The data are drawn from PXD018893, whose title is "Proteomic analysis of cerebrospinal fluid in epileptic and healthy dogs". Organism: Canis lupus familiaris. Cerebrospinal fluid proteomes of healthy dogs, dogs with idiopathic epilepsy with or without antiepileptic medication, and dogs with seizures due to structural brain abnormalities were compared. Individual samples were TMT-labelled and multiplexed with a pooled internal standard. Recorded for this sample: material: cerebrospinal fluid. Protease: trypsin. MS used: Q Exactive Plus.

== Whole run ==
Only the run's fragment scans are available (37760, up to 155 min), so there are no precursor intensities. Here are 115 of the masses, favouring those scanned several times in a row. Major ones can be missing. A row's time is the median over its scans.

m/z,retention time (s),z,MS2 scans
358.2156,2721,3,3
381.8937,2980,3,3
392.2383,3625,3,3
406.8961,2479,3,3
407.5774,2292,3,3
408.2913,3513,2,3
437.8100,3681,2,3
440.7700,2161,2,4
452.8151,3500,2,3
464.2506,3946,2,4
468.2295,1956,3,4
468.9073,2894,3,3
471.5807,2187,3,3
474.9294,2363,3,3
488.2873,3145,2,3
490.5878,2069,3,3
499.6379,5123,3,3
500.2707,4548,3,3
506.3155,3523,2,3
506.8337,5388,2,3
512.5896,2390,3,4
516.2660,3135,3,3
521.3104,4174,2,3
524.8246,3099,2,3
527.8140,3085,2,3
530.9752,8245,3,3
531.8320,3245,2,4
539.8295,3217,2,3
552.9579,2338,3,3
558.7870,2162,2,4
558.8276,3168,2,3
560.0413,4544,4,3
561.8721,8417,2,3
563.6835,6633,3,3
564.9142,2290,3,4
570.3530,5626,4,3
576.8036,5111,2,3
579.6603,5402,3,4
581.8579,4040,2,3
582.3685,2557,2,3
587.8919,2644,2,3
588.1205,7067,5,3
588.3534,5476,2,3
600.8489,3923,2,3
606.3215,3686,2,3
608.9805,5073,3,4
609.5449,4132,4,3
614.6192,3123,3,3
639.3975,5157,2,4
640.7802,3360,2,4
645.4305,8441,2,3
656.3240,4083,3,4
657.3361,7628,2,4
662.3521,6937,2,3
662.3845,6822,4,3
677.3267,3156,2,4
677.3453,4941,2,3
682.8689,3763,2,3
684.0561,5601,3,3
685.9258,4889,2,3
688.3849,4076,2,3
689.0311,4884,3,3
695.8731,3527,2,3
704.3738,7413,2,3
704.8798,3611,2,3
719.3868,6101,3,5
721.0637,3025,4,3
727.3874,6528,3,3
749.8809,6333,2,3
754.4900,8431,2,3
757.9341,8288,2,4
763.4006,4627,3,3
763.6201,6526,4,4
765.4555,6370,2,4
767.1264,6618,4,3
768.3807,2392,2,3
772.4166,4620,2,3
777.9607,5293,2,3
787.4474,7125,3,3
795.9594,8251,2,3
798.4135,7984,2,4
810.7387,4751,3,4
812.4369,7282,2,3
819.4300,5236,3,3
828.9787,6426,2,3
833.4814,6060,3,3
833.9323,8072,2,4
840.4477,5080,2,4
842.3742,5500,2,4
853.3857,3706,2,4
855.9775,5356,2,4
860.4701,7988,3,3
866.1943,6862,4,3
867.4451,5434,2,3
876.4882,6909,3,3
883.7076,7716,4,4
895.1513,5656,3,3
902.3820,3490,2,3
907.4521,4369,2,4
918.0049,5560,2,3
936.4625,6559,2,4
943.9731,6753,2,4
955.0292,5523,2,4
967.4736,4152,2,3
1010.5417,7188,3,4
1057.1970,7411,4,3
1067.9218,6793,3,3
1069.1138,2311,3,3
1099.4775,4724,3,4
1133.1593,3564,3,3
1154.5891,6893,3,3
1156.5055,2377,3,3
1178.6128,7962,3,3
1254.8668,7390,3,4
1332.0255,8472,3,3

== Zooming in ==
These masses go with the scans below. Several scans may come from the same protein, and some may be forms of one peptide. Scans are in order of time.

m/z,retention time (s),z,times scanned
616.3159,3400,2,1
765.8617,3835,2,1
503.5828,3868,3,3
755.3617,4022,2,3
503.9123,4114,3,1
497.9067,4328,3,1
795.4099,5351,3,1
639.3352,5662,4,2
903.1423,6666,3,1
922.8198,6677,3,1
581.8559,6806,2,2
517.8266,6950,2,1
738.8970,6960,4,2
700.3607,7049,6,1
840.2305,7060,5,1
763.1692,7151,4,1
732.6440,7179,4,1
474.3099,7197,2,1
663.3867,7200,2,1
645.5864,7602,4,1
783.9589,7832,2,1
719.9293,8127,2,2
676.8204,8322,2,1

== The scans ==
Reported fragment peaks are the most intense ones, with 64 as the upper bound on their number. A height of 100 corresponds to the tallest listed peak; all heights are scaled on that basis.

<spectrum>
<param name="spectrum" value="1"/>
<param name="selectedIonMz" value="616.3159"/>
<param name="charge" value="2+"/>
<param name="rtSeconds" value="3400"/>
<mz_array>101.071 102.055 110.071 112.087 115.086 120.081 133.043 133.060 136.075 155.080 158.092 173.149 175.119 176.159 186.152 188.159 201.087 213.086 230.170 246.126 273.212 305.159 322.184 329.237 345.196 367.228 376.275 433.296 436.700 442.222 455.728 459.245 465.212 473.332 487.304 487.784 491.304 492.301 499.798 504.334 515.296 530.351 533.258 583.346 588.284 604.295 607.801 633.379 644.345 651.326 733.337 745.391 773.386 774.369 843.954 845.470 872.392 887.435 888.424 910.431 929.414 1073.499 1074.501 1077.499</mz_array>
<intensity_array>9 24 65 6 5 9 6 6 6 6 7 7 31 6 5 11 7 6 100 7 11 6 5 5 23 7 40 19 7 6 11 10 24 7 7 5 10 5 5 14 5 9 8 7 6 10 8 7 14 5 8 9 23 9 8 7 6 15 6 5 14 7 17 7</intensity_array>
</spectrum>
Assignments:
| m/z | ion |
|---|---|
| 175.119 | y1 +R |
| 322.184 | y2 +F |
| 459.245 | y3 +H |
| 588.284 | y4 +E |
| 887.435 | y7 +LGE |
| 345.196 | b1 +(+229.16)-D |
| 515.296 | b3 +LG |
| 644.345 | b4 +E |
| 773.386 | b5 +E |
| 910.431 | b6 +H |
| 455.728 | b6++ |
| 158.092 | y1-NH3 |
| 305.159 | y2-NH3 |
| 442.222 | y3-NH3 |
| 487.304 | a3 |
| 745.391 | a5 |
| 607.801 | prec-NH3++ |
| 102.055 | imm E |
| 110.071 | imm H |
| 112.087 | imm R-NH3 |
| 120.081 | imm F |
| 230.170 | intact tag |
Peptide: (+229.16)-DLGEEHFR
Conf.: secure

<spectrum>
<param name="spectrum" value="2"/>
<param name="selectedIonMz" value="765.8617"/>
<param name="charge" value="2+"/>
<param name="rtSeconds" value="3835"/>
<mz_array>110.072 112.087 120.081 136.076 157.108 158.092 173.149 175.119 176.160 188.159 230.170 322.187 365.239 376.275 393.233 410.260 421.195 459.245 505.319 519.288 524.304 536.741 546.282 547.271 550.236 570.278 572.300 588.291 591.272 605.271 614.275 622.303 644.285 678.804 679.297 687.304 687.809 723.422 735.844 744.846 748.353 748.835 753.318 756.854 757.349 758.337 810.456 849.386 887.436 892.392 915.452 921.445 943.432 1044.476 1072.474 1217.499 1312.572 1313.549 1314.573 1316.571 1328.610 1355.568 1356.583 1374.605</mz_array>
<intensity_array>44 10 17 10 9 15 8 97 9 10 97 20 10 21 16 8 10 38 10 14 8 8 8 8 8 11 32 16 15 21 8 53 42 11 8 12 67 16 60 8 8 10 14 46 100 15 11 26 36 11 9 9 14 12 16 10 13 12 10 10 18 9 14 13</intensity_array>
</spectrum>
Relative to scan 1, the neutral mass is about 299.09 Da heavier. Shared peaks include that scan's y1, y2, y3 and y4. Moved by the same mass, divided by the ion's charge: scan 1's b4 to 943.432 (b6 here), b5 to 1072.474 (b7 here), b6++ to 605.271 (b8++ here).
Assignments:
| m/z | ion |
|---|---|
| 175.119 | y1 +R |
| 322.187 | y2 +F |
| 459.245 | y3 +H |
| 588.291 | y4 +E |
| 393.233 | b1 +(+229.16)-Y |
| 622.303 | b3 +ND |
| 943.432 | b6 +LGE(+21.98) |
| 1072.474 | b7 +E |
| 605.271 | b8++ +H |
| 678.804 | b9++ +F |
| 157.108 | y1-H2O |
| 158.092 | y1-NH3 |
| 570.278 | y4-H2O |
| 892.392 | y7-NH3 |
| 365.239 | a1 |
| 1044.476 | a7 |
| 756.854 | prec-H2O++ |
| 757.349 | prec-NH3++ |
| 110.072 | imm H |
| 112.087 | imm R-NH3 |
| 120.081 | imm F |
| 136.076 | imm Y |
| 230.170 | intact tag |
Peptide: (+229.16)-YNDLGEEHFR with a sodium ion in place of a proton (+21.982 Da) (unlocalised)
Conf.: probable

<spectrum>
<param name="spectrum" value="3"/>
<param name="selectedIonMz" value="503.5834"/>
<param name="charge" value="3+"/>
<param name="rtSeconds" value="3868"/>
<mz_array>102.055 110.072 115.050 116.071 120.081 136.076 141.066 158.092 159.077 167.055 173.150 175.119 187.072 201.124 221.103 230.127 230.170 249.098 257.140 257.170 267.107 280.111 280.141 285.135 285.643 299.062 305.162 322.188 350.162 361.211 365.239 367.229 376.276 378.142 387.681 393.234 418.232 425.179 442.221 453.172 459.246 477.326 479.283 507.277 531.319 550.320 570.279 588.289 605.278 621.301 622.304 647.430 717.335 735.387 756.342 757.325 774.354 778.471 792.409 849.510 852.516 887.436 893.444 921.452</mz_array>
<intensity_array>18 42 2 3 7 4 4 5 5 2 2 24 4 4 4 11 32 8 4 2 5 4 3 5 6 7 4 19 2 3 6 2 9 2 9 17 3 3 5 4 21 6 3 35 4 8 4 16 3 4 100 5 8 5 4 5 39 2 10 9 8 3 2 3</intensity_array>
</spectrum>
Against scan 2, this peptide measures about 21.98 Da lighter. Recurring here: scan 2's b1, b3, y1, y2, y3 and y4. Shifted by that mass: that scan's b6 to 921.452.
Assignments:
| m/z | ion |
|---|---|
| 175.119 | y1 +R |
| 322.188 | y2 +F |
| 459.246 | y3 +H |
| 230.127 | y3++ |
| 588.289 | y4 +E |
| 717.335 | y5 +E |
| 774.354 | y6 +G |
| 387.681 | y6++ |
| 887.436 | y7 +L |
| 393.234 | b1 +(+229.16)-Y |
| 507.277 | b2 +N |
| 622.304 | b3 +D |
| 735.387 | b4 +L |
| 792.409 | b5 +G |
| 921.452 | b6 +E |
| 158.092 | y1-NH3 |
| 305.162 | y2-NH3 |
| 442.221 | y3-NH3 |
| 570.279 | y4-H2O |
| 285.643 | y4-H2O++ |
| 350.162 | y5-H2O++ |
| 756.342 | y6-H2O |
| 757.325 | y6-NH3 |
| 605.278 | b3-NH3 |
| 365.239 | a1 |
| 479.283 | a2 |
| 159.077 | int GE-CO |
| 187.072 | int GE |
| 249.098 | int EH-H2O |
| 257.140 | int HF-CO |
| 267.107 | int EH |
| 285.135 | int HF |
| 453.172 | int GEEH |
| 102.055 | imm E |
| 110.072 | imm H |
| 120.081 | imm F |
| 136.076 | imm Y |
| 230.170 | intact tag |
Peptide: (+229.16)-YNDLGEEHFR
Conf.: secure

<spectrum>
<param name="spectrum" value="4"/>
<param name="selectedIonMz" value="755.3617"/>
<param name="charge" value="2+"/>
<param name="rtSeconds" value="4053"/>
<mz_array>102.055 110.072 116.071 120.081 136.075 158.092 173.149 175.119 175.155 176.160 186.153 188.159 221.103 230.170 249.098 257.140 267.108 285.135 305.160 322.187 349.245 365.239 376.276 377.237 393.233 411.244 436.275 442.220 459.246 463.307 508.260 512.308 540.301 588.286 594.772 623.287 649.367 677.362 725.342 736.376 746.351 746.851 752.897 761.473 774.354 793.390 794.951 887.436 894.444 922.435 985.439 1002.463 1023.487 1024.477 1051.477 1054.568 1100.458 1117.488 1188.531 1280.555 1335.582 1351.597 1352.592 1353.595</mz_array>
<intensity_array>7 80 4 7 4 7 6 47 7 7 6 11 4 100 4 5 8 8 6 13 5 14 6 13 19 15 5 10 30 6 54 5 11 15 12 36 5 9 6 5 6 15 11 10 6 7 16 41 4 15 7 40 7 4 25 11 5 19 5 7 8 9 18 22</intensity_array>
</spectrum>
Compared with scan 3, the neutral mass is about 0.98 Da heavier. Recurring here: that scan's b1, y1, y2, y3, y4, y6 and y7. Moved by the same mass: that scan's b2 to 508.260, b3 to 623.287, b4 to 736.376, b5 to 793.390, b6 to 922.435.
Assignments:
| m/z | ion |
|---|---|
| 175.119 | y1 +R |
| 322.187 | y2 +F |
| 459.246 | y3 +H |
| 588.286 | y4 +E |
| 774.354 | y6 +GE |
| 887.436 | y7 +L |
| 1002.463 | y8 +D |
| 1117.488 | y9 +N(+0.98) |
| 393.233 | b1 +(+229.16)-Y |
| 508.260 | b2 +N(+0.98) |
| 623.287 | b3 +D |
| 736.376 | b4 +L |
| 793.390 | b5 +G |
| 922.435 | b6 +E |
| 1051.477 | b7 +E |
| 1188.531 | b8 +H |
| 594.772 | b8++ |
| 158.092 | y1-NH3 |
| 305.160 | y2-NH3 |
| 442.220 | y3-NH3 |
| 985.439 | y8-NH3 |
| 1100.458 | y9-NH3 |
| 365.239 | a1 |
| 894.444 | a6 |
| 1023.487 | a7 |
| 746.351 | prec-H2O++ |
| 746.851 | prec-NH3++ |
| 249.098 | int EH-H2O |
| 257.140 | int HF-CO |
| 267.108 | int EH |
| 285.135 | int HF |
| 102.055 | imm E |
| 110.072 | imm H |
| 120.081 | imm F |
| 136.075 | imm Y |
| 230.170 | intact tag |
Peptide: (+229.16)-YN(+0.98)DLGEEHFR
Conf.: secure

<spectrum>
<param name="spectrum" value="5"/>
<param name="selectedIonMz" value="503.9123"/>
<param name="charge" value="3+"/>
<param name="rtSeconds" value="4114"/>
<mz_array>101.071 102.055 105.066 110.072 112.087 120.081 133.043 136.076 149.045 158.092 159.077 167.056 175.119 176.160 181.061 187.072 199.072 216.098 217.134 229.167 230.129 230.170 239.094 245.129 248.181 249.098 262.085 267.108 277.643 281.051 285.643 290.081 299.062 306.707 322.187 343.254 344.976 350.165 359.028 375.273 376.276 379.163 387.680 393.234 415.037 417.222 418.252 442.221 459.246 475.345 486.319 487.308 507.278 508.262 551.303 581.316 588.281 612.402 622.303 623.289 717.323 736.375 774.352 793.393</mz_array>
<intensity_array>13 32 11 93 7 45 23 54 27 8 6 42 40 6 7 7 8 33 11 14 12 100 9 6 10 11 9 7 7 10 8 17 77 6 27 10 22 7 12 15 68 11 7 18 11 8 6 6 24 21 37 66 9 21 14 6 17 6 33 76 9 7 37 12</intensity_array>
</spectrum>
Same neutral mass as scan 4, at another charge. The peaks in common include scan 4's b3, b4, b5, y1, y2, y3, y4 and y6.
Assignments:
| m/z | ion |
|---|---|
| 175.119 | y1 +R |
| 322.187 | y2 +F |
| 459.246 | y3 +H |
| 230.129 | y3++ |
| 588.281 | y4 +E |
| 717.323 | y5 +E |
| 774.352 | y6 +G |
| 387.680 | y6++ |
| 393.234 | b1 +(+229.16)-Y |
| 508.262 | b2 +N(+0.98) |
| 623.289 | b3 +D |
| 736.375 | b4 +L |
| 793.393 | b5 +G |
| 158.092 | y1-NH3 |
| 442.221 | y3-NH3 |
| 285.643 | y4-H2O++ |
| 350.165 | y5-H2O++ |
| 379.163 | y6-NH3++ |
| 102.055 | imm E |
| 110.072 | imm H |
| 112.087 | imm R-NH3 |
| 120.081 | imm F |
| 136.076 | imm Y |
| 230.170 | intact tag |
Peptide: (+229.16)-YN(+0.98)DLGEEHFR
Conf.: secure

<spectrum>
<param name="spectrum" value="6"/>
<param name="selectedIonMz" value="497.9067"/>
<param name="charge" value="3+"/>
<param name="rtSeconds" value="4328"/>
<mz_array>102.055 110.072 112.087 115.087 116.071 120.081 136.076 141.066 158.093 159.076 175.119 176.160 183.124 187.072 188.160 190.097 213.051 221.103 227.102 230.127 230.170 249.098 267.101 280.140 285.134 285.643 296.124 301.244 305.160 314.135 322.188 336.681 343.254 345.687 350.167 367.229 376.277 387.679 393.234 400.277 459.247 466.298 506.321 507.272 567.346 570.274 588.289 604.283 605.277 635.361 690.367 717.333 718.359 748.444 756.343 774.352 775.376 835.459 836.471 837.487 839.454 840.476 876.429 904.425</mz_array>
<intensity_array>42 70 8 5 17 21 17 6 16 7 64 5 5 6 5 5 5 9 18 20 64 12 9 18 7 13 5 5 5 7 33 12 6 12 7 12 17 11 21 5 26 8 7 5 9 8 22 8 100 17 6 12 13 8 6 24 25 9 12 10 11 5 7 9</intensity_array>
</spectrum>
Relative to scan 3, this peptide measures about 17.03 Da lighter. The peaks in common include that scan's y1, y2, y3, y3++, y4, y5, y6 and y6++. Moved by the same mass: scan 3's b3 to 605.277, b4 to 718.359, b5 to 775.376, b6 to 904.425.
Assignments:
| m/z | ion |
|---|---|
| 175.119 | y1 +R |
| 322.188 | y2 +F |
| 459.247 | y3 +H |
| 230.127 | y3++ |
| 588.289 | y4 +E |
| 717.333 | y5 +E |
| 774.352 | y6 +G |
| 387.679 | y6++ |
| 393.234 | b1 +(+229.16)-Y |
| 605.277 | b3 +N(-17.03)D |
| 718.359 | b4 +L |
| 775.376 | b5 +G |
| 904.425 | b6 +E |
| 158.093 | y1-NH3 |
| 305.160 | y2-NH3 |
| 570.274 | y4-H2O |
| 285.643 | y4-H2O++ |
| 350.167 | y5-H2O++ |
| 756.343 | y6-H2O |
| 690.367 | a4 |
| 876.429 | a6 |
| 159.076 | int GE-CO |
| 187.072 | int GE |
| 213.051 | int N(-17.03)D |
| 285.134 | int HF |
| 102.055 | imm E |
| 110.072 | imm H |
| 112.087 | imm R-NH3 |
| 120.081 | imm F |
| 136.076 | imm Y |
| 230.170 | intact tag |
Peptide: (+229.16)-YN(-17.03)DLGEEHFR
Conf.: favoured

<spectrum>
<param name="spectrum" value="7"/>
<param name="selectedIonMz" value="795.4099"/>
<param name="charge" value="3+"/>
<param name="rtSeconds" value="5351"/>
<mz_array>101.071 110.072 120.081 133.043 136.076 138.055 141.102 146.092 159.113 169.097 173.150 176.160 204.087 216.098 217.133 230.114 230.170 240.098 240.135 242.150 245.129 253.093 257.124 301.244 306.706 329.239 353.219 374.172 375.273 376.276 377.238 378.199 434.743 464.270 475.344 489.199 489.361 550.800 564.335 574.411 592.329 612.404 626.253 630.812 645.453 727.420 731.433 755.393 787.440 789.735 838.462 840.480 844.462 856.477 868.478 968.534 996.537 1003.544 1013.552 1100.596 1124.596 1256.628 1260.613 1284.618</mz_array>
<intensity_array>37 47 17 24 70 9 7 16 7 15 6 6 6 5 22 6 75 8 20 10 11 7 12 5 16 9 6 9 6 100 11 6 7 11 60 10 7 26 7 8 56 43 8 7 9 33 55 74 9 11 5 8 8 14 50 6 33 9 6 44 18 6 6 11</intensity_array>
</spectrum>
Assignments:
| m/z | ion |
|---|---|
| 376.276 | y1 +K(+229.16) |
| 475.344 | y2 +V |
| 612.404 | y3 +H |
| 306.706 | y3++ |
| 856.477 | y5 +ED |
| 1003.544 | y6 +F |
| 1100.596 | y7 +P |
| 550.800 | y7++ |
| 1260.613 | y8 +C(+57.02) |
| 630.812 | y8++ |
| 377.238 | b1 +(+229.16)-F |
| 464.270 | b2 +S |
| 592.329 | b3 +Q |
| 755.393 | b4 +Y |
| 868.478 | b5 +L |
| 996.537 | b6 +Q |
| 1124.596 | b7 +Q |
| 1284.618 | b8 +C(+57.02) |
| 838.462 | y5-H2O |
| 564.335 | a3 |
| 840.480 | a5 |
| 1256.628 | a8 |
| 789.735 | prec-NH3+++ |
| 216.098 | int SQ |
| 217.133 | int PF-CO |
| 242.150 | int LQ |
| 245.129 | int PF |
| 253.093 | int DH |
| 257.124 | int QQ |
| 374.172 | int PFE |
| 489.199 | int PFED |
| 626.253 | int PFEDH |
| 101.071 | imm Q |
| 110.072 | imm H |
| 120.081 | imm F |
| 133.043 | imm C(cam) |
| 136.076 | imm Y |
| 230.170 | intact tag |
Peptide: (+229.16)-FSQYLQQC(+57.02)PFEDHVK(+229.16)
Conf.: secure

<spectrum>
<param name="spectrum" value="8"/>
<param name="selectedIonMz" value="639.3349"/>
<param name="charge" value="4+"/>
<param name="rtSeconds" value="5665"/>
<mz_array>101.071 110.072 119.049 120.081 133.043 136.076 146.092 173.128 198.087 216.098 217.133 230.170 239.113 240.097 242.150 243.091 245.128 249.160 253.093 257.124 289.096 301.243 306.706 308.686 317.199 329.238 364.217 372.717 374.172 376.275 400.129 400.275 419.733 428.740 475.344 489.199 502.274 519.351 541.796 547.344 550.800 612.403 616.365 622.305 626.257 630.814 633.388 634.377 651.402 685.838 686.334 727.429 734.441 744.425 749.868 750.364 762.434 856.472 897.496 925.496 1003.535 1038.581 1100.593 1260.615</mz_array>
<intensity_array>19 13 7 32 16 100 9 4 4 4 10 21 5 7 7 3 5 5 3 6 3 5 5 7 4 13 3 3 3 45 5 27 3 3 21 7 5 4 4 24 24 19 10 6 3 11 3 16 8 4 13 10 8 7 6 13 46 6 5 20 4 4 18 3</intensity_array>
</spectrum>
Relative to scan 7, this peptide measures about 170.10 Da heavier. Recurring here: that scan's y3, y3++, y5, y6, y7, y7++, y8 and y8++. Shifted by that mass: scan 7's b1 to 547.344 (b3 here), b2 to 634.377 (b4 here), b3 to 762.434 (b5 here), b4 to 925.496 (b6 here), b5 to 1038.581 (b7 here).
Assignments:
| m/z | ion |
|---|---|
| 376.275 | y1 +K(+229.16) |
| 475.344 | y2 +V |
| 612.403 | y3 +H |
| 306.706 | y3++ |
| 727.429 | y4 +D |
| 364.217 | y4++ |
| 856.472 | y5 +E |
| 428.740 | y5++ |
| 1003.535 | y6 +F |
| 502.274 | y6++ |
| 1100.593 | y7 +P |
| 550.800 | y7++ |
| 1260.615 | y8 +C(+57.02) |
| 630.814 | y8++ |
| 329.238 | b1 +(+229.16)-V |
| 400.275 | b2 +A |
| 547.344 | b3 +F |
| 634.377 | b4 +S |
| 762.434 | b5 +Q |
| 925.496 | b6 +Y |
| 1038.581 | b7 +L |
| 419.733 | y5-H2O++ |
| 541.796 | y7-H2O++ |
| 622.305 | y8-NH3++ |
| 685.838 | y9-H2O++ |
| 686.334 | y9-NH3++ |
| 749.868 | y10-H2O++ |
| 750.364 | y10-NH3++ |
| 616.365 | b4-H2O |
| 744.425 | b5-H2O |
| 301.243 | a1 |
| 519.351 | a3 |
| 734.441 | a5 |
| 897.496 | a6 |
| 198.087 | int SQ-H2O |
| 216.098 | int SQ |
| 217.133 | int PF-CO |
| 242.150 | int LQ |
| 245.128 | int PF |
| 253.093 | int DH |
| 257.124 | int QQ |
| 289.096 | int QC(+57.02) |
| 374.172 | int PFE |
| 489.199 | int PFED |
| 626.257 | int PFEDH |
| 101.071 | imm Q |
| 110.072 | imm H |
| 120.081 | imm F |
| 133.043 | imm C(cam) |
| 136.076 | imm Y |
| 230.170 | intact tag |
Peptide: (+229.16)-VAFSQYLQQC(+57.02)PFEDHVK(+229.16)
Conf.: secure

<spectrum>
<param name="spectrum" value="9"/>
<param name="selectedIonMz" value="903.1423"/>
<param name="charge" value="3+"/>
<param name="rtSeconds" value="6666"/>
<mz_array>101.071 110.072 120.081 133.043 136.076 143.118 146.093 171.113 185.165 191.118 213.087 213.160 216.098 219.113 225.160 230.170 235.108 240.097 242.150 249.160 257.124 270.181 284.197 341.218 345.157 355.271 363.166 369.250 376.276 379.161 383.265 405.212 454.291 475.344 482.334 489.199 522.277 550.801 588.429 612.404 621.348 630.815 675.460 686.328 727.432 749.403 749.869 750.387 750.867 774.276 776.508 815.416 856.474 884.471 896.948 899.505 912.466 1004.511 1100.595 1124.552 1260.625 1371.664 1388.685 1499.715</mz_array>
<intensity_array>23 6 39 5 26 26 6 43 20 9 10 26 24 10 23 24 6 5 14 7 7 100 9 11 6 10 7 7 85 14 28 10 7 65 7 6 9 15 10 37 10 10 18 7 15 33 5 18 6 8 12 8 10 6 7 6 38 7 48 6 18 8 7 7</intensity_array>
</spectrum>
Against scan 8, this peptide measures about 153.09 Da heavier. The peaks in common include that scan's y2, y3, y4, y5, y7, y7++, y8 and y8++. Moved by the same mass: that scan's b1 to 482.334 (b5 here).
Assignments:
| m/z | ion |
|---|---|
| 376.276 | y1 +K(+229.16) |
| 475.344 | y2 +V |
| 612.404 | y3 +H |
| 727.432 | y4 +D |
| 856.474 | y5 +E |
| 1100.595 | y7 +PF |
| 550.801 | y7++ |
| 1260.625 | y8 +C(+57.02) |
| 630.815 | y8++ |
| 1388.685 | y9 +Q |
| 815.416 | y11++ +LQ |
| 896.948 | y12++ +Y |
| 171.113 | b2 +GL |
| 270.181 | b3 +V |
| 383.265 | b4 +L |
| 482.334 | b5 +V |
| 1371.664 | y9-NH3 |
| 686.328 | y9-NH3++ |
| 1499.715 | y10-NH3 |
| 749.869 | y10-H2O++ |
| 143.118 | a2 |
| 355.271 | a4 |
| 185.165 | int LV-CO |
| 191.118 | int AF-CO |
| 213.160 | int LV |
| 216.098 | int SQ |
| 219.113 | int AF |
| 235.108 | int FS |
| 242.150 | int LQ |
| 257.124 | int QQ |
| 284.197 | int LVA |
| 345.157 | int FSQ-H2O |
| 363.166 | int FSQ |
| 379.161 | int SQY |
| 405.212 | int QYL |
| 489.199 | int PFED |
| 101.071 | imm Q |
| 110.072 | imm H |
| 120.081 | imm F |
| 133.043 | imm C(cam) |
| 136.076 | imm Y |
| 230.170 | intact tag |
Peptide: GLVLVAFSQYLQQC(+57.02)PFEDHVK(+229.16)
Conf.: secure

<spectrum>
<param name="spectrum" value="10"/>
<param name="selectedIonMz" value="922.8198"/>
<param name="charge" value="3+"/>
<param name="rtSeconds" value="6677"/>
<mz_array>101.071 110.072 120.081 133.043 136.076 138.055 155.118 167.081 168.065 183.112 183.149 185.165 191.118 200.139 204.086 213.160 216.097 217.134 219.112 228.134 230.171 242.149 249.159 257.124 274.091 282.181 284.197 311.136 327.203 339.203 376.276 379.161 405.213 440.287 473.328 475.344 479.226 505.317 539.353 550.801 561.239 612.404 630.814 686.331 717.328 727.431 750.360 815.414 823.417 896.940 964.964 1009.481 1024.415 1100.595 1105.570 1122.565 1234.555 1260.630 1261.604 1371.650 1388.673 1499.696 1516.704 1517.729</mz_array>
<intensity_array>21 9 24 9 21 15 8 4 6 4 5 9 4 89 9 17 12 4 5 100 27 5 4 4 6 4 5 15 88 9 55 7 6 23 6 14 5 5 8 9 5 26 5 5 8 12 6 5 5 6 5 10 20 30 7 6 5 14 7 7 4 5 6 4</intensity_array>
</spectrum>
Against scan 9, this peptide measures about 59.03 Da heavier. The peaks in common include that scan's y4, y7, y7++, y8, y8++, y9, y11++ and y12++.
Assignments:
| m/z | ion |
|---|---|
| 376.276 | y1 +K(+229.16) |
| 475.344 | y2 +V |
| 612.404 | y3 +H |
| 727.431 | y4 +D |
| 1100.595 | y7 +PFE |
| 550.801 | y7++ |
| 1260.630 | y8 +C(+57.02) |
| 630.814 | y8++ |
| 1388.673 | y9 +Q |
| 815.414 | y11++ +LQ |
| 896.940 | y12++ +Y |
| 1371.650 | y9-NH3 |
| 686.331 | y9-NH3++ |
| 750.360 | y10-NH3++ |
| 284.197 | int LVA |
| 379.161 | int SQY |
| 405.213 | int QYL |
| 101.071 | imm Q |
| 110.072 | imm H |
| 120.081 | imm F |
| 133.043 | imm C(cam) |
| 136.076 | imm Y |
| 230.171 | intact tag |
Peptide: (+229.16)-VLVAFSQYLQQC(+57.02)PFEDHVK(+229.16)
Conf.: probable

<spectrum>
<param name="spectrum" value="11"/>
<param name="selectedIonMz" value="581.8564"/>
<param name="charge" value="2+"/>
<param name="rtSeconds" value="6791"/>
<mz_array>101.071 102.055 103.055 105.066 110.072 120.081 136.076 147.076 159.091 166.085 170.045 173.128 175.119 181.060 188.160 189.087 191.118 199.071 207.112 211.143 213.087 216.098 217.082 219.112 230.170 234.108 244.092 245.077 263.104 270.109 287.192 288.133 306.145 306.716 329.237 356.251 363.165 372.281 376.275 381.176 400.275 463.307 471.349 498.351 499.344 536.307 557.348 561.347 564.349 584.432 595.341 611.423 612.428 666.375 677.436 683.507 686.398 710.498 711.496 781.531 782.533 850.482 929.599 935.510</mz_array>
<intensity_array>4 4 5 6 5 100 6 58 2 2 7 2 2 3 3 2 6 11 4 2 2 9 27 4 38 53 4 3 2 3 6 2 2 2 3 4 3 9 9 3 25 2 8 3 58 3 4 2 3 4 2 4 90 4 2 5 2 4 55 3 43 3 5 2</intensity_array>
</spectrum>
Assignments:
| m/z | ion |
|---|---|
| 147.076 | y1 +Q |
| 234.108 | y2 +S |
| 381.176 | y3 +F |
| 287.192 | b1 +(+229.16)-G |
| 400.275 | b2 +L |
| 499.344 | b3 +V |
| 612.428 | b4 +L |
| 711.496 | b5 +V |
| 782.533 | b6 +A |
| 929.599 | b7 +F |
| 216.098 | y2-H2O |
| 217.082 | y2-NH3 |
| 363.165 | y3-H2O |
| 372.281 | a2 |
| 471.349 | a3 |
| 584.432 | a4 |
| 191.118 | int AF-CO |
| 219.112 | int AF |
| 288.133 | int AFS-H2O |
| 306.145 | int AFS |
| 101.071 | imm Q |
| 120.081 | imm F |
| 230.170 | intact tag |
Peptide: (+229.16)-GLVLVAFSQ
Conf.: secure

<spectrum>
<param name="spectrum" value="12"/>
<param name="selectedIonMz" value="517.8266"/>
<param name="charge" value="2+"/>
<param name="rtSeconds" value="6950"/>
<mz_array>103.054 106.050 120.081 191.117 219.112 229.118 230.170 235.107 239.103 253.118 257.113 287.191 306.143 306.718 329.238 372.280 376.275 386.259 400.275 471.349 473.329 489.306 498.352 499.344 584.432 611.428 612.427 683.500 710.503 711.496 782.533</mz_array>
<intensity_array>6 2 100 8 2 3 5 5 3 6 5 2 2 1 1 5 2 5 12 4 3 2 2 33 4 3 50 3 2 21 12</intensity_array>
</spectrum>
Against scan 11, this peptide measures about 128.06 Da lighter. Recurring here: scan 11's b1, b2, b3, b4, b5 and b6. Shifted by that mass: that scan's y2 to 106.050 (y1 here), y3 to 253.118 (y2 here).
Assignments:
| m/z | ion |
|---|---|
| 106.050 | y1 +S |
| 253.118 | y2 +F |
| 287.191 | b1 +(+229.16)-G |
| 400.275 | b2 +L |
| 499.344 | b3 +V |
| 612.427 | b4 +L |
| 711.496 | b5 +V |
| 782.533 | b6 +A |
| 235.107 | y2-H2O |
| 306.143 | y3-H2O |
| 372.280 | a2 |
| 471.349 | a3 |
| 584.432 | a4 |
| 683.500 | a5 |
| 191.117 | int AF-CO |
| 219.112 | int AF |
| 120.081 | imm F |
| 230.170 | intact tag |
Peptide: (+229.16)-GLVLVAFS
Conf.: secure

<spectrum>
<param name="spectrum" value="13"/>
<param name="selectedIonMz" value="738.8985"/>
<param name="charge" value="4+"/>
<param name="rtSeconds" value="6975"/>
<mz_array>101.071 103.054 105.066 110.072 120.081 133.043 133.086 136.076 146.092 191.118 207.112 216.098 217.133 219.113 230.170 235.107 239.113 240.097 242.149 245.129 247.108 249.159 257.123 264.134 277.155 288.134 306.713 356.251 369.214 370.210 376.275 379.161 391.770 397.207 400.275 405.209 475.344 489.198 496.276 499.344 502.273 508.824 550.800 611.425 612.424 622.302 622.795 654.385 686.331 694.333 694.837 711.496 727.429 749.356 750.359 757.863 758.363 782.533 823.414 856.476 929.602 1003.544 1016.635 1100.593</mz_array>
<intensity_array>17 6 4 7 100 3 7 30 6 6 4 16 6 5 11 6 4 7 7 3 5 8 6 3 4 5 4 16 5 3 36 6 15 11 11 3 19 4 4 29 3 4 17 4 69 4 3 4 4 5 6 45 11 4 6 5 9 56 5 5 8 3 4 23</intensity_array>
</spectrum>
Assignments: nothing assigned
Peptide: none found

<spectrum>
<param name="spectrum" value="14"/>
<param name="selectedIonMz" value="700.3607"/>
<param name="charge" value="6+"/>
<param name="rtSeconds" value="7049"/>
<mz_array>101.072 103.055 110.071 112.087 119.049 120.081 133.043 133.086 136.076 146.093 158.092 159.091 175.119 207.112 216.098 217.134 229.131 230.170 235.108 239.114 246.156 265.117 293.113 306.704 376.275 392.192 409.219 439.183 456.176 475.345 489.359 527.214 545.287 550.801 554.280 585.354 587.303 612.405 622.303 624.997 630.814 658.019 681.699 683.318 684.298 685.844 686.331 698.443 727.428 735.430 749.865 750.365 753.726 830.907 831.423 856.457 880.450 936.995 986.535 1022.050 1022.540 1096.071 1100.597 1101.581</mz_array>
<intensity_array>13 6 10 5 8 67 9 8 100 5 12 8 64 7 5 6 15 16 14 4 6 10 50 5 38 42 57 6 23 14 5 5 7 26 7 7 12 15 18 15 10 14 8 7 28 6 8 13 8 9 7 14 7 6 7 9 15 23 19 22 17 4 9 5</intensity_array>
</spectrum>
Relative to scan 10, this peptide measures about 1430.68 Da heavier. The peaks in common include that scan's y1, y2, y3, y4, y7, y7++ and y8++.
Assignments:
| m/z | ion |
|---|---|
| 376.275 | y1 +K(+229.16) |
| 475.345 | y2 +V |
| 612.405 | y3 +H |
| 306.704 | y3++ |
| 727.428 | y4 +D |
| 1100.597 | y7 +PFE |
| 550.801 | y7++ |
| 630.814 | y8++ +C(+57.02) |
| 622.303 | b3 +(+229.16)-YND |
| 554.280 | b12+++ |
| 880.450 | b13++ +V |
| 587.303 | b13+++ |
| 936.995 | b14++ +L |
| 624.997 | b14+++ |
| 986.535 | b15++ +V |
| 658.019 | b15+++ |
| 1022.050 | b16++ +A |
| 681.699 | b16+++ |
| 685.844 | y9-H2O++ |
| 686.331 | y9-NH3++ |
| 749.865 | y10-H2O++ |
| 750.365 | y10-NH3++ |
| 207.112 | int FS-CO |
| 216.098 | int SQ |
| 235.108 | int FS |
| 101.072 | imm Q |
| 110.071 | imm H |
| 112.087 | imm R-NH3 |
| 120.081 | imm F |
| 133.043 | imm C(cam) |
| 136.076 | imm Y |
| 230.170 | intact tag |
Peptide: (+229.16)-YNDLGEEHFRGLVLVAFSQYLQQC(+57.02)PFEDHVK(+229.16)
Conf.: probable

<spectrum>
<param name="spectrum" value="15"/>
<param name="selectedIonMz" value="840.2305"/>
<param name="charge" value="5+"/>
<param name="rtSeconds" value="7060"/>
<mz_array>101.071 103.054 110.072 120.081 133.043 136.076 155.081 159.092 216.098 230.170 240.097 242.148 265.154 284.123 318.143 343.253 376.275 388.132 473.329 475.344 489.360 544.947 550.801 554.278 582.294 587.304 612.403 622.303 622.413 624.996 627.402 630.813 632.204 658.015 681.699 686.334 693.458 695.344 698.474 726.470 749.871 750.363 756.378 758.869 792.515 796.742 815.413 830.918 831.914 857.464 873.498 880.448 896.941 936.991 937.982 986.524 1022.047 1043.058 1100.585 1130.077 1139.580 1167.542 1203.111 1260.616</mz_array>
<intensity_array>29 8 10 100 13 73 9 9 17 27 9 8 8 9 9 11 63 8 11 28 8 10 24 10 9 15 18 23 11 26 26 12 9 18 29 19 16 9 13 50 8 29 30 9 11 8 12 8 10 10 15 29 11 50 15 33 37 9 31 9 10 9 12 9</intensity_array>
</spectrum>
Same neutral mass as scan 14, at another charge and at about the same time. The peaks in common include that scan's b16++, b16+++, y1, y2, y3, y7, y7++ and y8++.
Assignments:
| m/z | ion |
|---|---|
| 376.275 | y1 +K(+229.16) |
| 475.344 | y2 +V |
| 612.403 | y3 +H |
| 1100.585 | y7 |
| 550.801 | y7++ |
| 1260.616 | y8 +C(+57.02) |
| 630.813 | y8++ |
| 758.869 | y10++ +QQ |
| 815.413 | y11++ +L |
| 896.941 | y12++ +Y |
| 622.303 | b3 +(+229.16)-YND |
| 830.918 | b12++ |
| 554.278 | b12+++ |
| 880.448 | b13++ +V |
| 587.304 | b13+++ |
| 936.991 | b14++ +L |
| 624.996 | b14+++ |
| 986.524 | b15++ +V |
| 658.015 | b15+++ |
| 1022.047 | b16++ +A |
| 681.699 | b16+++ |
| 1203.111 | b19++ +FSQ |
| 686.334 | y9-NH3++ |
| 749.871 | y10-H2O++ |
| 750.363 | y10-NH3++ |
| 1130.077 | b18-H2O++ |
| 216.098 | int SQ |
| 242.148 | int LQ |
| 101.071 | imm Q |
| 110.072 | imm H |
| 120.081 | imm F |
| 133.043 | imm C(cam) |
| 136.076 | imm Y |
| 230.170 | intact tag |
Peptide: (+229.16)-YNDLGEEHFRGLVLVAFSQYLQQC(+57.02)PFEDHVK(+229.16)
Conf.: probable

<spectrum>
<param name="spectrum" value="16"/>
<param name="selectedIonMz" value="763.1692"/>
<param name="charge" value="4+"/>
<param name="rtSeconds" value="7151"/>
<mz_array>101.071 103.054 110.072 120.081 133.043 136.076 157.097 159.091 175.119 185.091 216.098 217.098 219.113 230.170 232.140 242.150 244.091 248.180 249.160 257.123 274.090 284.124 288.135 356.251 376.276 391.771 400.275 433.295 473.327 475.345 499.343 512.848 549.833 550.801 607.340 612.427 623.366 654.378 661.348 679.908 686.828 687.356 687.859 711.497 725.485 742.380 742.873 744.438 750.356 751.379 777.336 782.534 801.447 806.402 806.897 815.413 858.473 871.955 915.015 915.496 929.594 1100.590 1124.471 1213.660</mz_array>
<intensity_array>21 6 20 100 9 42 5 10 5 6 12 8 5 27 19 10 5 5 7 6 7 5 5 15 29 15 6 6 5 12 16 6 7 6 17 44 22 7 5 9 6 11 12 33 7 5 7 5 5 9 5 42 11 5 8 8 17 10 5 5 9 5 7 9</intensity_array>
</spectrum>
Relative to scan 11, this peptide measures about 1886.95 Da heavier. The peaks in common include scan 11's b2, b3, b4, b5, b6 and b7.
Assignments:
| m/z | ion |
|---|---|
| 725.485 | y4 |
| 607.340 | y8++ |
| 687.356 | y9++ +C(+57.02) |
| 751.379 | y10++ +Q |
| 815.413 | y11++ +Q |
| 871.955 | y12++ +L |
| 400.275 | b2 +(+229.16)-GL |
| 499.343 | b3 +V |
| 612.427 | b4 +L |
| 711.497 | b5 +V |
| 782.534 | b6 +A |
| 929.594 | b7 +F |
| 742.380 | y10-H2O++ |
| 742.873 | y10-NH3++ |
| 806.402 | y11-H2O++ |
| 806.897 | y11-NH3++ |
| 216.098 | int SQ |
| 219.113 | int AF |
| 242.150 | int LQ |
| 257.123 | int QQ |
| 101.071 | imm Q |
| 110.072 | imm H |
| 120.081 | imm F |
| 133.043 | imm C(cam) |
| 136.076 | imm Y |
| 230.170 | intact tag |
| 687.859 | y9++ isotope |
Peptide: (+229.16)-GLVLVAFSQYLQQC(+57.02)PFEDHVK(+229.16)L
Conf.: secure

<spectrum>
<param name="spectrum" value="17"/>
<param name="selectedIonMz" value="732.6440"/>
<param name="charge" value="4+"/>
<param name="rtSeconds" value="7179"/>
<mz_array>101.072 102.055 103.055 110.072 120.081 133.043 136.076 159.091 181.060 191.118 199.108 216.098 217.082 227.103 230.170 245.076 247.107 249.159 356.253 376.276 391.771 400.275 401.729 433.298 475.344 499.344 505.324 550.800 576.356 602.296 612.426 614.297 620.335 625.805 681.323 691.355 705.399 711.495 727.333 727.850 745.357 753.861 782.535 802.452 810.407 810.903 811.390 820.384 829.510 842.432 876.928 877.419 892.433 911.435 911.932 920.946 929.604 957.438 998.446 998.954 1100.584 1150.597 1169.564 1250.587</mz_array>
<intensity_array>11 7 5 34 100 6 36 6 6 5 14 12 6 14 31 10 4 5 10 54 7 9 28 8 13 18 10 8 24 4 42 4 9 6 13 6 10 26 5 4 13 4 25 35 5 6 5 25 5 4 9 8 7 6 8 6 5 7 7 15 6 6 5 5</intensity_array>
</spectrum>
Against scan 9, this peptide measures about 220.14 Da heavier. Recurring here: scan 9's y1, y2, y7 and y7++.
Assignments:
| m/z | ion |
|---|---|
| 376.276 | y1 +K(+229.16) |
| 475.344 | y2 +V |
| 1100.584 | y7 |
| 550.800 | y7++ |
| 810.903 | y11++ |
| 892.433 | y12++ +Y |
| 810.407 | y18+++ |
| 400.275 | b2 +(+229.16)-GL |
| 499.344 | b3 +V |
| 612.426 | b4 +L |
| 711.495 | b5 +V |
| 782.535 | b6 +A |
| 929.604 | b7 +F |
| 681.323 | y9-H2O++ |
| 745.357 | y10-H2O++ |
| 216.098 | int SQ |
| 217.082 | int ED-CO |
| 245.076 | int ED |
| 101.072 | imm Q |
| 102.055 | imm E |
| 110.072 | imm H |
| 120.081 | imm F |
| 136.076 | imm Y |
| 230.170 | intact tag |
Peptide: (+229.16)-GLVLVAFSQYLQQC(+47.98)PFEDHVK(+229.16)
Conf.: favoured

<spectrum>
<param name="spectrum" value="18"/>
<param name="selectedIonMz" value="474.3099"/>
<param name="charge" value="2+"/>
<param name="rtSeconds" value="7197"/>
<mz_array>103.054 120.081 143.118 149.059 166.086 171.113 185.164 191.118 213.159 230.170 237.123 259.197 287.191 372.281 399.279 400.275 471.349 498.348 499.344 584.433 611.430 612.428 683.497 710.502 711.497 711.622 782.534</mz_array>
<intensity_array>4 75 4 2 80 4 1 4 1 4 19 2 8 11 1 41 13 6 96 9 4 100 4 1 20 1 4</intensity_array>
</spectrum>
Against scan 12, this peptide measures about 87.03 Da lighter. Shared peaks include scan 12's b1, b2, b3, b4, b5 and b6. Moved by the same mass: scan 12's y2 to 166.086 (y1 here).
Assignments:
| m/z | ion |
|---|---|
| 166.086 | y1 +F |
| 237.123 | y2 +A |
| 287.191 | b1 +(+229.16)-G |
| 400.275 | b2 +L |
| 499.344 | b3 +V |
| 612.428 | b4 +L |
| 711.497 | b5 +V |
| 782.534 | b6 +A |
| 259.197 | a1 |
| 372.281 | a2 |
| 471.349 | a3 |
| 584.433 | a4 |
| 683.497 | a5 |
| 143.118 | int VA-CO |
| 171.113 | int VA |
| 185.164 | int LV-CO |
| 213.159 | int LV |
| 120.081 | imm F |
| 230.170 | intact tag |
Peptide: (+229.16)-GLVLVAF
Conf.: secure

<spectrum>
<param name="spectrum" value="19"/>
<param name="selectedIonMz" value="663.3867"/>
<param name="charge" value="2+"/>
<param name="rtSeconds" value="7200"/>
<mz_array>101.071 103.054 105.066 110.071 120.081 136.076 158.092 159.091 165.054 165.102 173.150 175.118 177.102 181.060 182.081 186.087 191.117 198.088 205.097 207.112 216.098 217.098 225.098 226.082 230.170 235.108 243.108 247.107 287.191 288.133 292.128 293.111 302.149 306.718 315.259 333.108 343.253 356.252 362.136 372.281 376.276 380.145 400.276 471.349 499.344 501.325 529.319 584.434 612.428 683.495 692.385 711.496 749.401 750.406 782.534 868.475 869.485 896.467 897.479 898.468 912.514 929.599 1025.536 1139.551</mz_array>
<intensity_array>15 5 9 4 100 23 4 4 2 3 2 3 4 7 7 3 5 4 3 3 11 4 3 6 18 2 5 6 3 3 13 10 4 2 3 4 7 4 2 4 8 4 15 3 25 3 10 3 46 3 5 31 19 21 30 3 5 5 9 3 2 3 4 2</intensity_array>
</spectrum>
Compared with scan 11, this peptide measures about 163.06 Da heavier. The peaks in common include that scan's b1, b2, b3, b4, b5, b6 and b7.
Assignments:
| m/z | ion |
|---|---|
| 182.081 | y1 +Y |
| 287.191 | b1 +(+229.16)-G |
| 400.276 | b2 +L |
| 499.344 | b3 +V |
| 612.428 | b4 +L |
| 711.496 | b5 +V |
| 782.534 | b6 +A |
| 929.599 | b7 +F |
| 292.128 | y2-H2O |
| 293.111 | y2-NH3 |
| 380.145 | y3-NH3 |
| 372.281 | a2 |
| 471.349 | a3 |
| 584.434 | a4 |
| 198.088 | int SQ-H2O |
| 207.112 | int FS-CO |
| 216.098 | int SQ |
| 217.098 | int FS-H2O |
| 235.108 | int FS |
| 101.071 | imm Q |
| 120.081 | imm F |
| 136.076 | imm Y |
| 230.170 | intact tag |
Peptide: (+229.16)-GLVLVAFSQY
Conf.: secure

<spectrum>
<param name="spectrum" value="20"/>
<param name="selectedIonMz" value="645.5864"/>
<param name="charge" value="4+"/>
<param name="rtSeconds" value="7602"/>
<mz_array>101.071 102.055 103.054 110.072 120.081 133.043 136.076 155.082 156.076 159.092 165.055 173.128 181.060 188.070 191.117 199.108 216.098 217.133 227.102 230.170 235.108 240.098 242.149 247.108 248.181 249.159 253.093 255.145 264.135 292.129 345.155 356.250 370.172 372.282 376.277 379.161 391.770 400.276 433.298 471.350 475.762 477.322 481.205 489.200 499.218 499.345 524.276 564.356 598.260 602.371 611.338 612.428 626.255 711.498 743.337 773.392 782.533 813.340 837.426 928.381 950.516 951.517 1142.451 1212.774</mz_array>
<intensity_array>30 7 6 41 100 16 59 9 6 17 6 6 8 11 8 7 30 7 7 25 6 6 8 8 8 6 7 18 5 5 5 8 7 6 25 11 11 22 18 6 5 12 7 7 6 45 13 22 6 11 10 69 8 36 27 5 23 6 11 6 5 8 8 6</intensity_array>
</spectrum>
Relative to scan 16, this peptide measures about 470.33 Da lighter. Recurring here: that scan's b2, b3, b4, b5 and b6.
Assignments:
| m/z | ion |
|---|---|
| 255.145 | y2 +HV |
| 370.172 | y3 +D |
| 499.218 | y4 +E |
| 743.337 | y6 +PF |
| 400.276 | b2 +(+229.16)-GL |
| 499.345 | b3 +V |
| 612.428 | b4 +L |
| 711.498 | b5 +V |
| 782.533 | b6 +A |
| 481.205 | y4-H2O |
| 1142.451 | y9-NH3 |
| 372.282 | a2 |
| 471.350 | a3 |
| 216.098 | int SQ |
| 235.108 | int FS |
| 242.149 | int LQ |
| 253.093 | int DH |
| 264.135 | int QY-CO |
| 292.129 | int QY |
| 379.161 | int SQY |
| 489.200 | int PFED |
| 626.255 | int PFEDH |
| 101.071 | imm Q |
| 102.055 | imm E |
| 110.072 | imm H |
| 120.081 | imm F |
| 133.043 | imm C(cam) |
| 136.076 | imm Y |
| 230.170 | intact tag |
Peptide: (+229.16)-GLVLVAFSQYLQQC(+57.02)PFEDHV
Conf.: probable

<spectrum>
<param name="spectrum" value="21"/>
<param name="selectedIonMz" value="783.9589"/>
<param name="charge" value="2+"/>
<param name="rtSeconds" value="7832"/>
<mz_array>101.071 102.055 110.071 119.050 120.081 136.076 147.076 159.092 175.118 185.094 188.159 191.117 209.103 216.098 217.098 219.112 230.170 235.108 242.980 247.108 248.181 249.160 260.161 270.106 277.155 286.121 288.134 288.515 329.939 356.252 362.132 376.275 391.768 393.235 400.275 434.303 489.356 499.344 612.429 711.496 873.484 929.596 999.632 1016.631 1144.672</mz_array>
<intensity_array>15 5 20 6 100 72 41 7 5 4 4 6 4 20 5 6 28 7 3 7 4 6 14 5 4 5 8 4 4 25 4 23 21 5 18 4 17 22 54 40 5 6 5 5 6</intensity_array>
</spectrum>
Relative to scan 19, the neutral mass is about 241.14 Da heavier. Recurring here: that scan's b2, b3, b4, b5 and b7.
Assignments:
| m/z | ion |
|---|---|
| 147.076 | y1 +Q |
| 260.161 | y2 +L |
| 400.275 | b2 +(+229.16)-GL |
| 499.344 | b3 +V |
| 612.429 | b4 +L |
| 711.496 | b5 +V |
| 929.596 | b7 +AF |
| 1016.631 | b8 +S |
| 191.117 | int AF-CO |
| 216.098 | int SQ |
| 217.098 | int FS-H2O |
| 219.112 | int AF |
| 235.108 | int FS |
| 249.160 | int YL-CO |
| 277.155 | int YL |
| 101.071 | imm Q |
| 120.081 | imm F |
| 136.076 | imm Y |
| 230.170 | intact tag |
Peptide: (+229.16)-GLVLVAFSQYLQ
Conf.: secure

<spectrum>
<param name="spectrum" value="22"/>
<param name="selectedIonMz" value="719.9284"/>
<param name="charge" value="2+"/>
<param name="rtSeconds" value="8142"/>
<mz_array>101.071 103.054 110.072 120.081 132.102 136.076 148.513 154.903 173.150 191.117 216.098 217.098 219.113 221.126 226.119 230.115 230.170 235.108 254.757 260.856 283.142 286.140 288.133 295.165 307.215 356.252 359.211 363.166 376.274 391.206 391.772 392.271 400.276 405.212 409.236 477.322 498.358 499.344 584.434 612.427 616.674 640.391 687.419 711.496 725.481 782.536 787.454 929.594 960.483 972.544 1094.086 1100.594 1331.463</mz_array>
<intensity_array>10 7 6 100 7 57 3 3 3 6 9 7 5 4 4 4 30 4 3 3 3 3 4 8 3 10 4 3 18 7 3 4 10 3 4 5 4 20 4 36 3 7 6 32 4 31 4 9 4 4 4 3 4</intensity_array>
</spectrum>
Against scan 19, this peptide measures about 113.08 Da heavier. The peaks in common include that scan's b2, b3, b4, b5, b6 and b7. Moved by the same mass: that scan's y1 to 295.165 (y2 here).
Assignments:
| m/z | ion |
|---|---|
| 132.102 | y1 +L |
| 295.165 | y2 +Y |
| 400.276 | b2 +(+229.16)-GL |
| 499.344 | b3 +V |
| 612.427 | b4 +L |
| 711.496 | b5 +V |
| 782.536 | b6 +A |
| 929.594 | b7 +F |
| 405.212 | y3-H2O |
| 584.434 | a4 |
| 191.117 | int AF-CO |
| 216.098 | int SQ |
| 217.098 | int FS-H2O |
| 219.113 | int AF |
| 235.108 | int FS |
| 363.166 | int FSQ |
| 101.071 | imm Q |
| 120.081 | imm F |
| 136.076 | imm Y |
| 230.170 | intact tag |
Peptide: (+229.16)-GLVLVAFSQYL
Conf.: secure

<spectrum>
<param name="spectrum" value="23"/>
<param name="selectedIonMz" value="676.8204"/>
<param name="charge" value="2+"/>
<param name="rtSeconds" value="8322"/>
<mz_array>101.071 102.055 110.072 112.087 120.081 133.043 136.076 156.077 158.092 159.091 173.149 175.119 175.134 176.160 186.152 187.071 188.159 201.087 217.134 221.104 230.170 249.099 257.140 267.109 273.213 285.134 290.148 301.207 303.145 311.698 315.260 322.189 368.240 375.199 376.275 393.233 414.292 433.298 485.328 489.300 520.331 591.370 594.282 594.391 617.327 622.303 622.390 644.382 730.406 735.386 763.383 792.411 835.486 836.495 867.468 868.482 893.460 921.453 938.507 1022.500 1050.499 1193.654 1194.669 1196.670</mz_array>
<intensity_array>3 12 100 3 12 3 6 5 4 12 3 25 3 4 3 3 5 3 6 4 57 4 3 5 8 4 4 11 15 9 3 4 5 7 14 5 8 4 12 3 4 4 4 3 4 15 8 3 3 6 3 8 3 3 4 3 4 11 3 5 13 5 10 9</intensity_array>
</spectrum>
Relative to scan 3, this peptide measures about 156.10 Da lighter. Recurring here: that scan's b1, b3, b4, b5 and b6. Moved by the same mass: scan 3's y3 to 303.145 (y2 here).
Assignments:
| m/z | ion |
|---|---|
| 303.145 | y2 +HF |
| 393.233 | b1 +(+229.16)-Y |
| 622.303 | b3 +ND |
| 735.386 | b4 +L |
| 792.411 | b5 +G |
| 921.453 | b6 +E |
| 1050.499 | b7 +E |
| 594.282 | b8++ +H |
| 285.134 | y2-H2O |
| 893.460 | a6 |
| 1022.500 | a7 |
| 102.055 | imm E |
| 110.072 | imm H |
| 120.081 | imm F |
| 136.076 | imm Y |
| 230.170 | intact tag |
Peptide: (+229.16)-YNDLGEEHF
Conf.: secure

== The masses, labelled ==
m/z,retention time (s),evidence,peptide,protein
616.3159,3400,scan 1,(+229.16)-DLGEEHFR,ALB
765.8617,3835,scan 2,"(+229.16)-YNDLGEEHFR, carrying a sodium ion in place of a proton (+21.982 Da) at an undetermined site",ALB
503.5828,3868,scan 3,(+229.16)-YNDLGEEHFR,ALB
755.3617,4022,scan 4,(+229.16)-YN(+0.98)DLGEEHFR,ALB
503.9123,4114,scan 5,(+229.16)-YN(+0.98)DLGEEHFR,ALB
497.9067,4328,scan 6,(+229.16)-YN(-17.03)DLGEEHFR (uncertain),"ALB, if the peptide is right"
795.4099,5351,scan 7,(+229.16)-FSQYLQQC(+57.02)PFEDHVK(+229.16),ALB
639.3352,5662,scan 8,(+229.16)-VAFSQYLQQC(+57.02)PFEDHVK(+229.16),ALB
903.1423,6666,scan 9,GLVLVAFSQYLQQC(+57.02)PFEDHVK(+229.16),ALB
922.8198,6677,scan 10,(+229.16)-VLVAFSQYLQQC(+57.02)PFEDHVK(+229.16),ALB
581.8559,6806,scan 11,(+229.16)-GLVLVAFSQ,ALB
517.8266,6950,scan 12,(+229.16)-GLVLVAFS,ALB
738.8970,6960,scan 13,unknown,-
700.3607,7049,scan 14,(+229.16)-YNDLGEEHFRGLVLVAFSQYLQQC(+57.02)PFEDHVK(+229.16),ALB
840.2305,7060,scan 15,(+229.16)-YNDLGEEHFRGLVLVAFSQYLQQC(+57.02)PFEDHVK(+229.16),ALB
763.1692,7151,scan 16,(+229.16)-GLVLVAFSQYLQQC(+57.02)PFEDHVK(+229.16)L,ALB
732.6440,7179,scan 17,(+229.16)-GLVLVAFSQYLQQC(+47.98)PFEDHVK(+229.16) (uncertain),"ALB, if the peptide is right"
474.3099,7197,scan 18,(+229.16)-GLVLVAF,ALB
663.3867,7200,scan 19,(+229.16)-GLVLVAFSQY,ALB
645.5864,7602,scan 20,(+229.16)-GLVLVAFSQYLQQC(+57.02)PFEDHV,ALB
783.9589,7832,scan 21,(+229.16)-GLVLVAFSQYLQ,ALB
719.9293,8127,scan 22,(+229.16)-GLVLVAFSQYL,ALB
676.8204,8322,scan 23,(+229.16)-YNDLGEEHF,ALB

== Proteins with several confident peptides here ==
- Scans 1, 2, 3, 4, 5, 7, 8, 9, 10, 11, 12, 14, 15, 16, 18, 19, 20, 21, 22 and 23: 16 peptides of Albumin (ALB, P49822). These scans cover residues 35-66 of its 608 residues. Scans 6 and 17 may belong here too.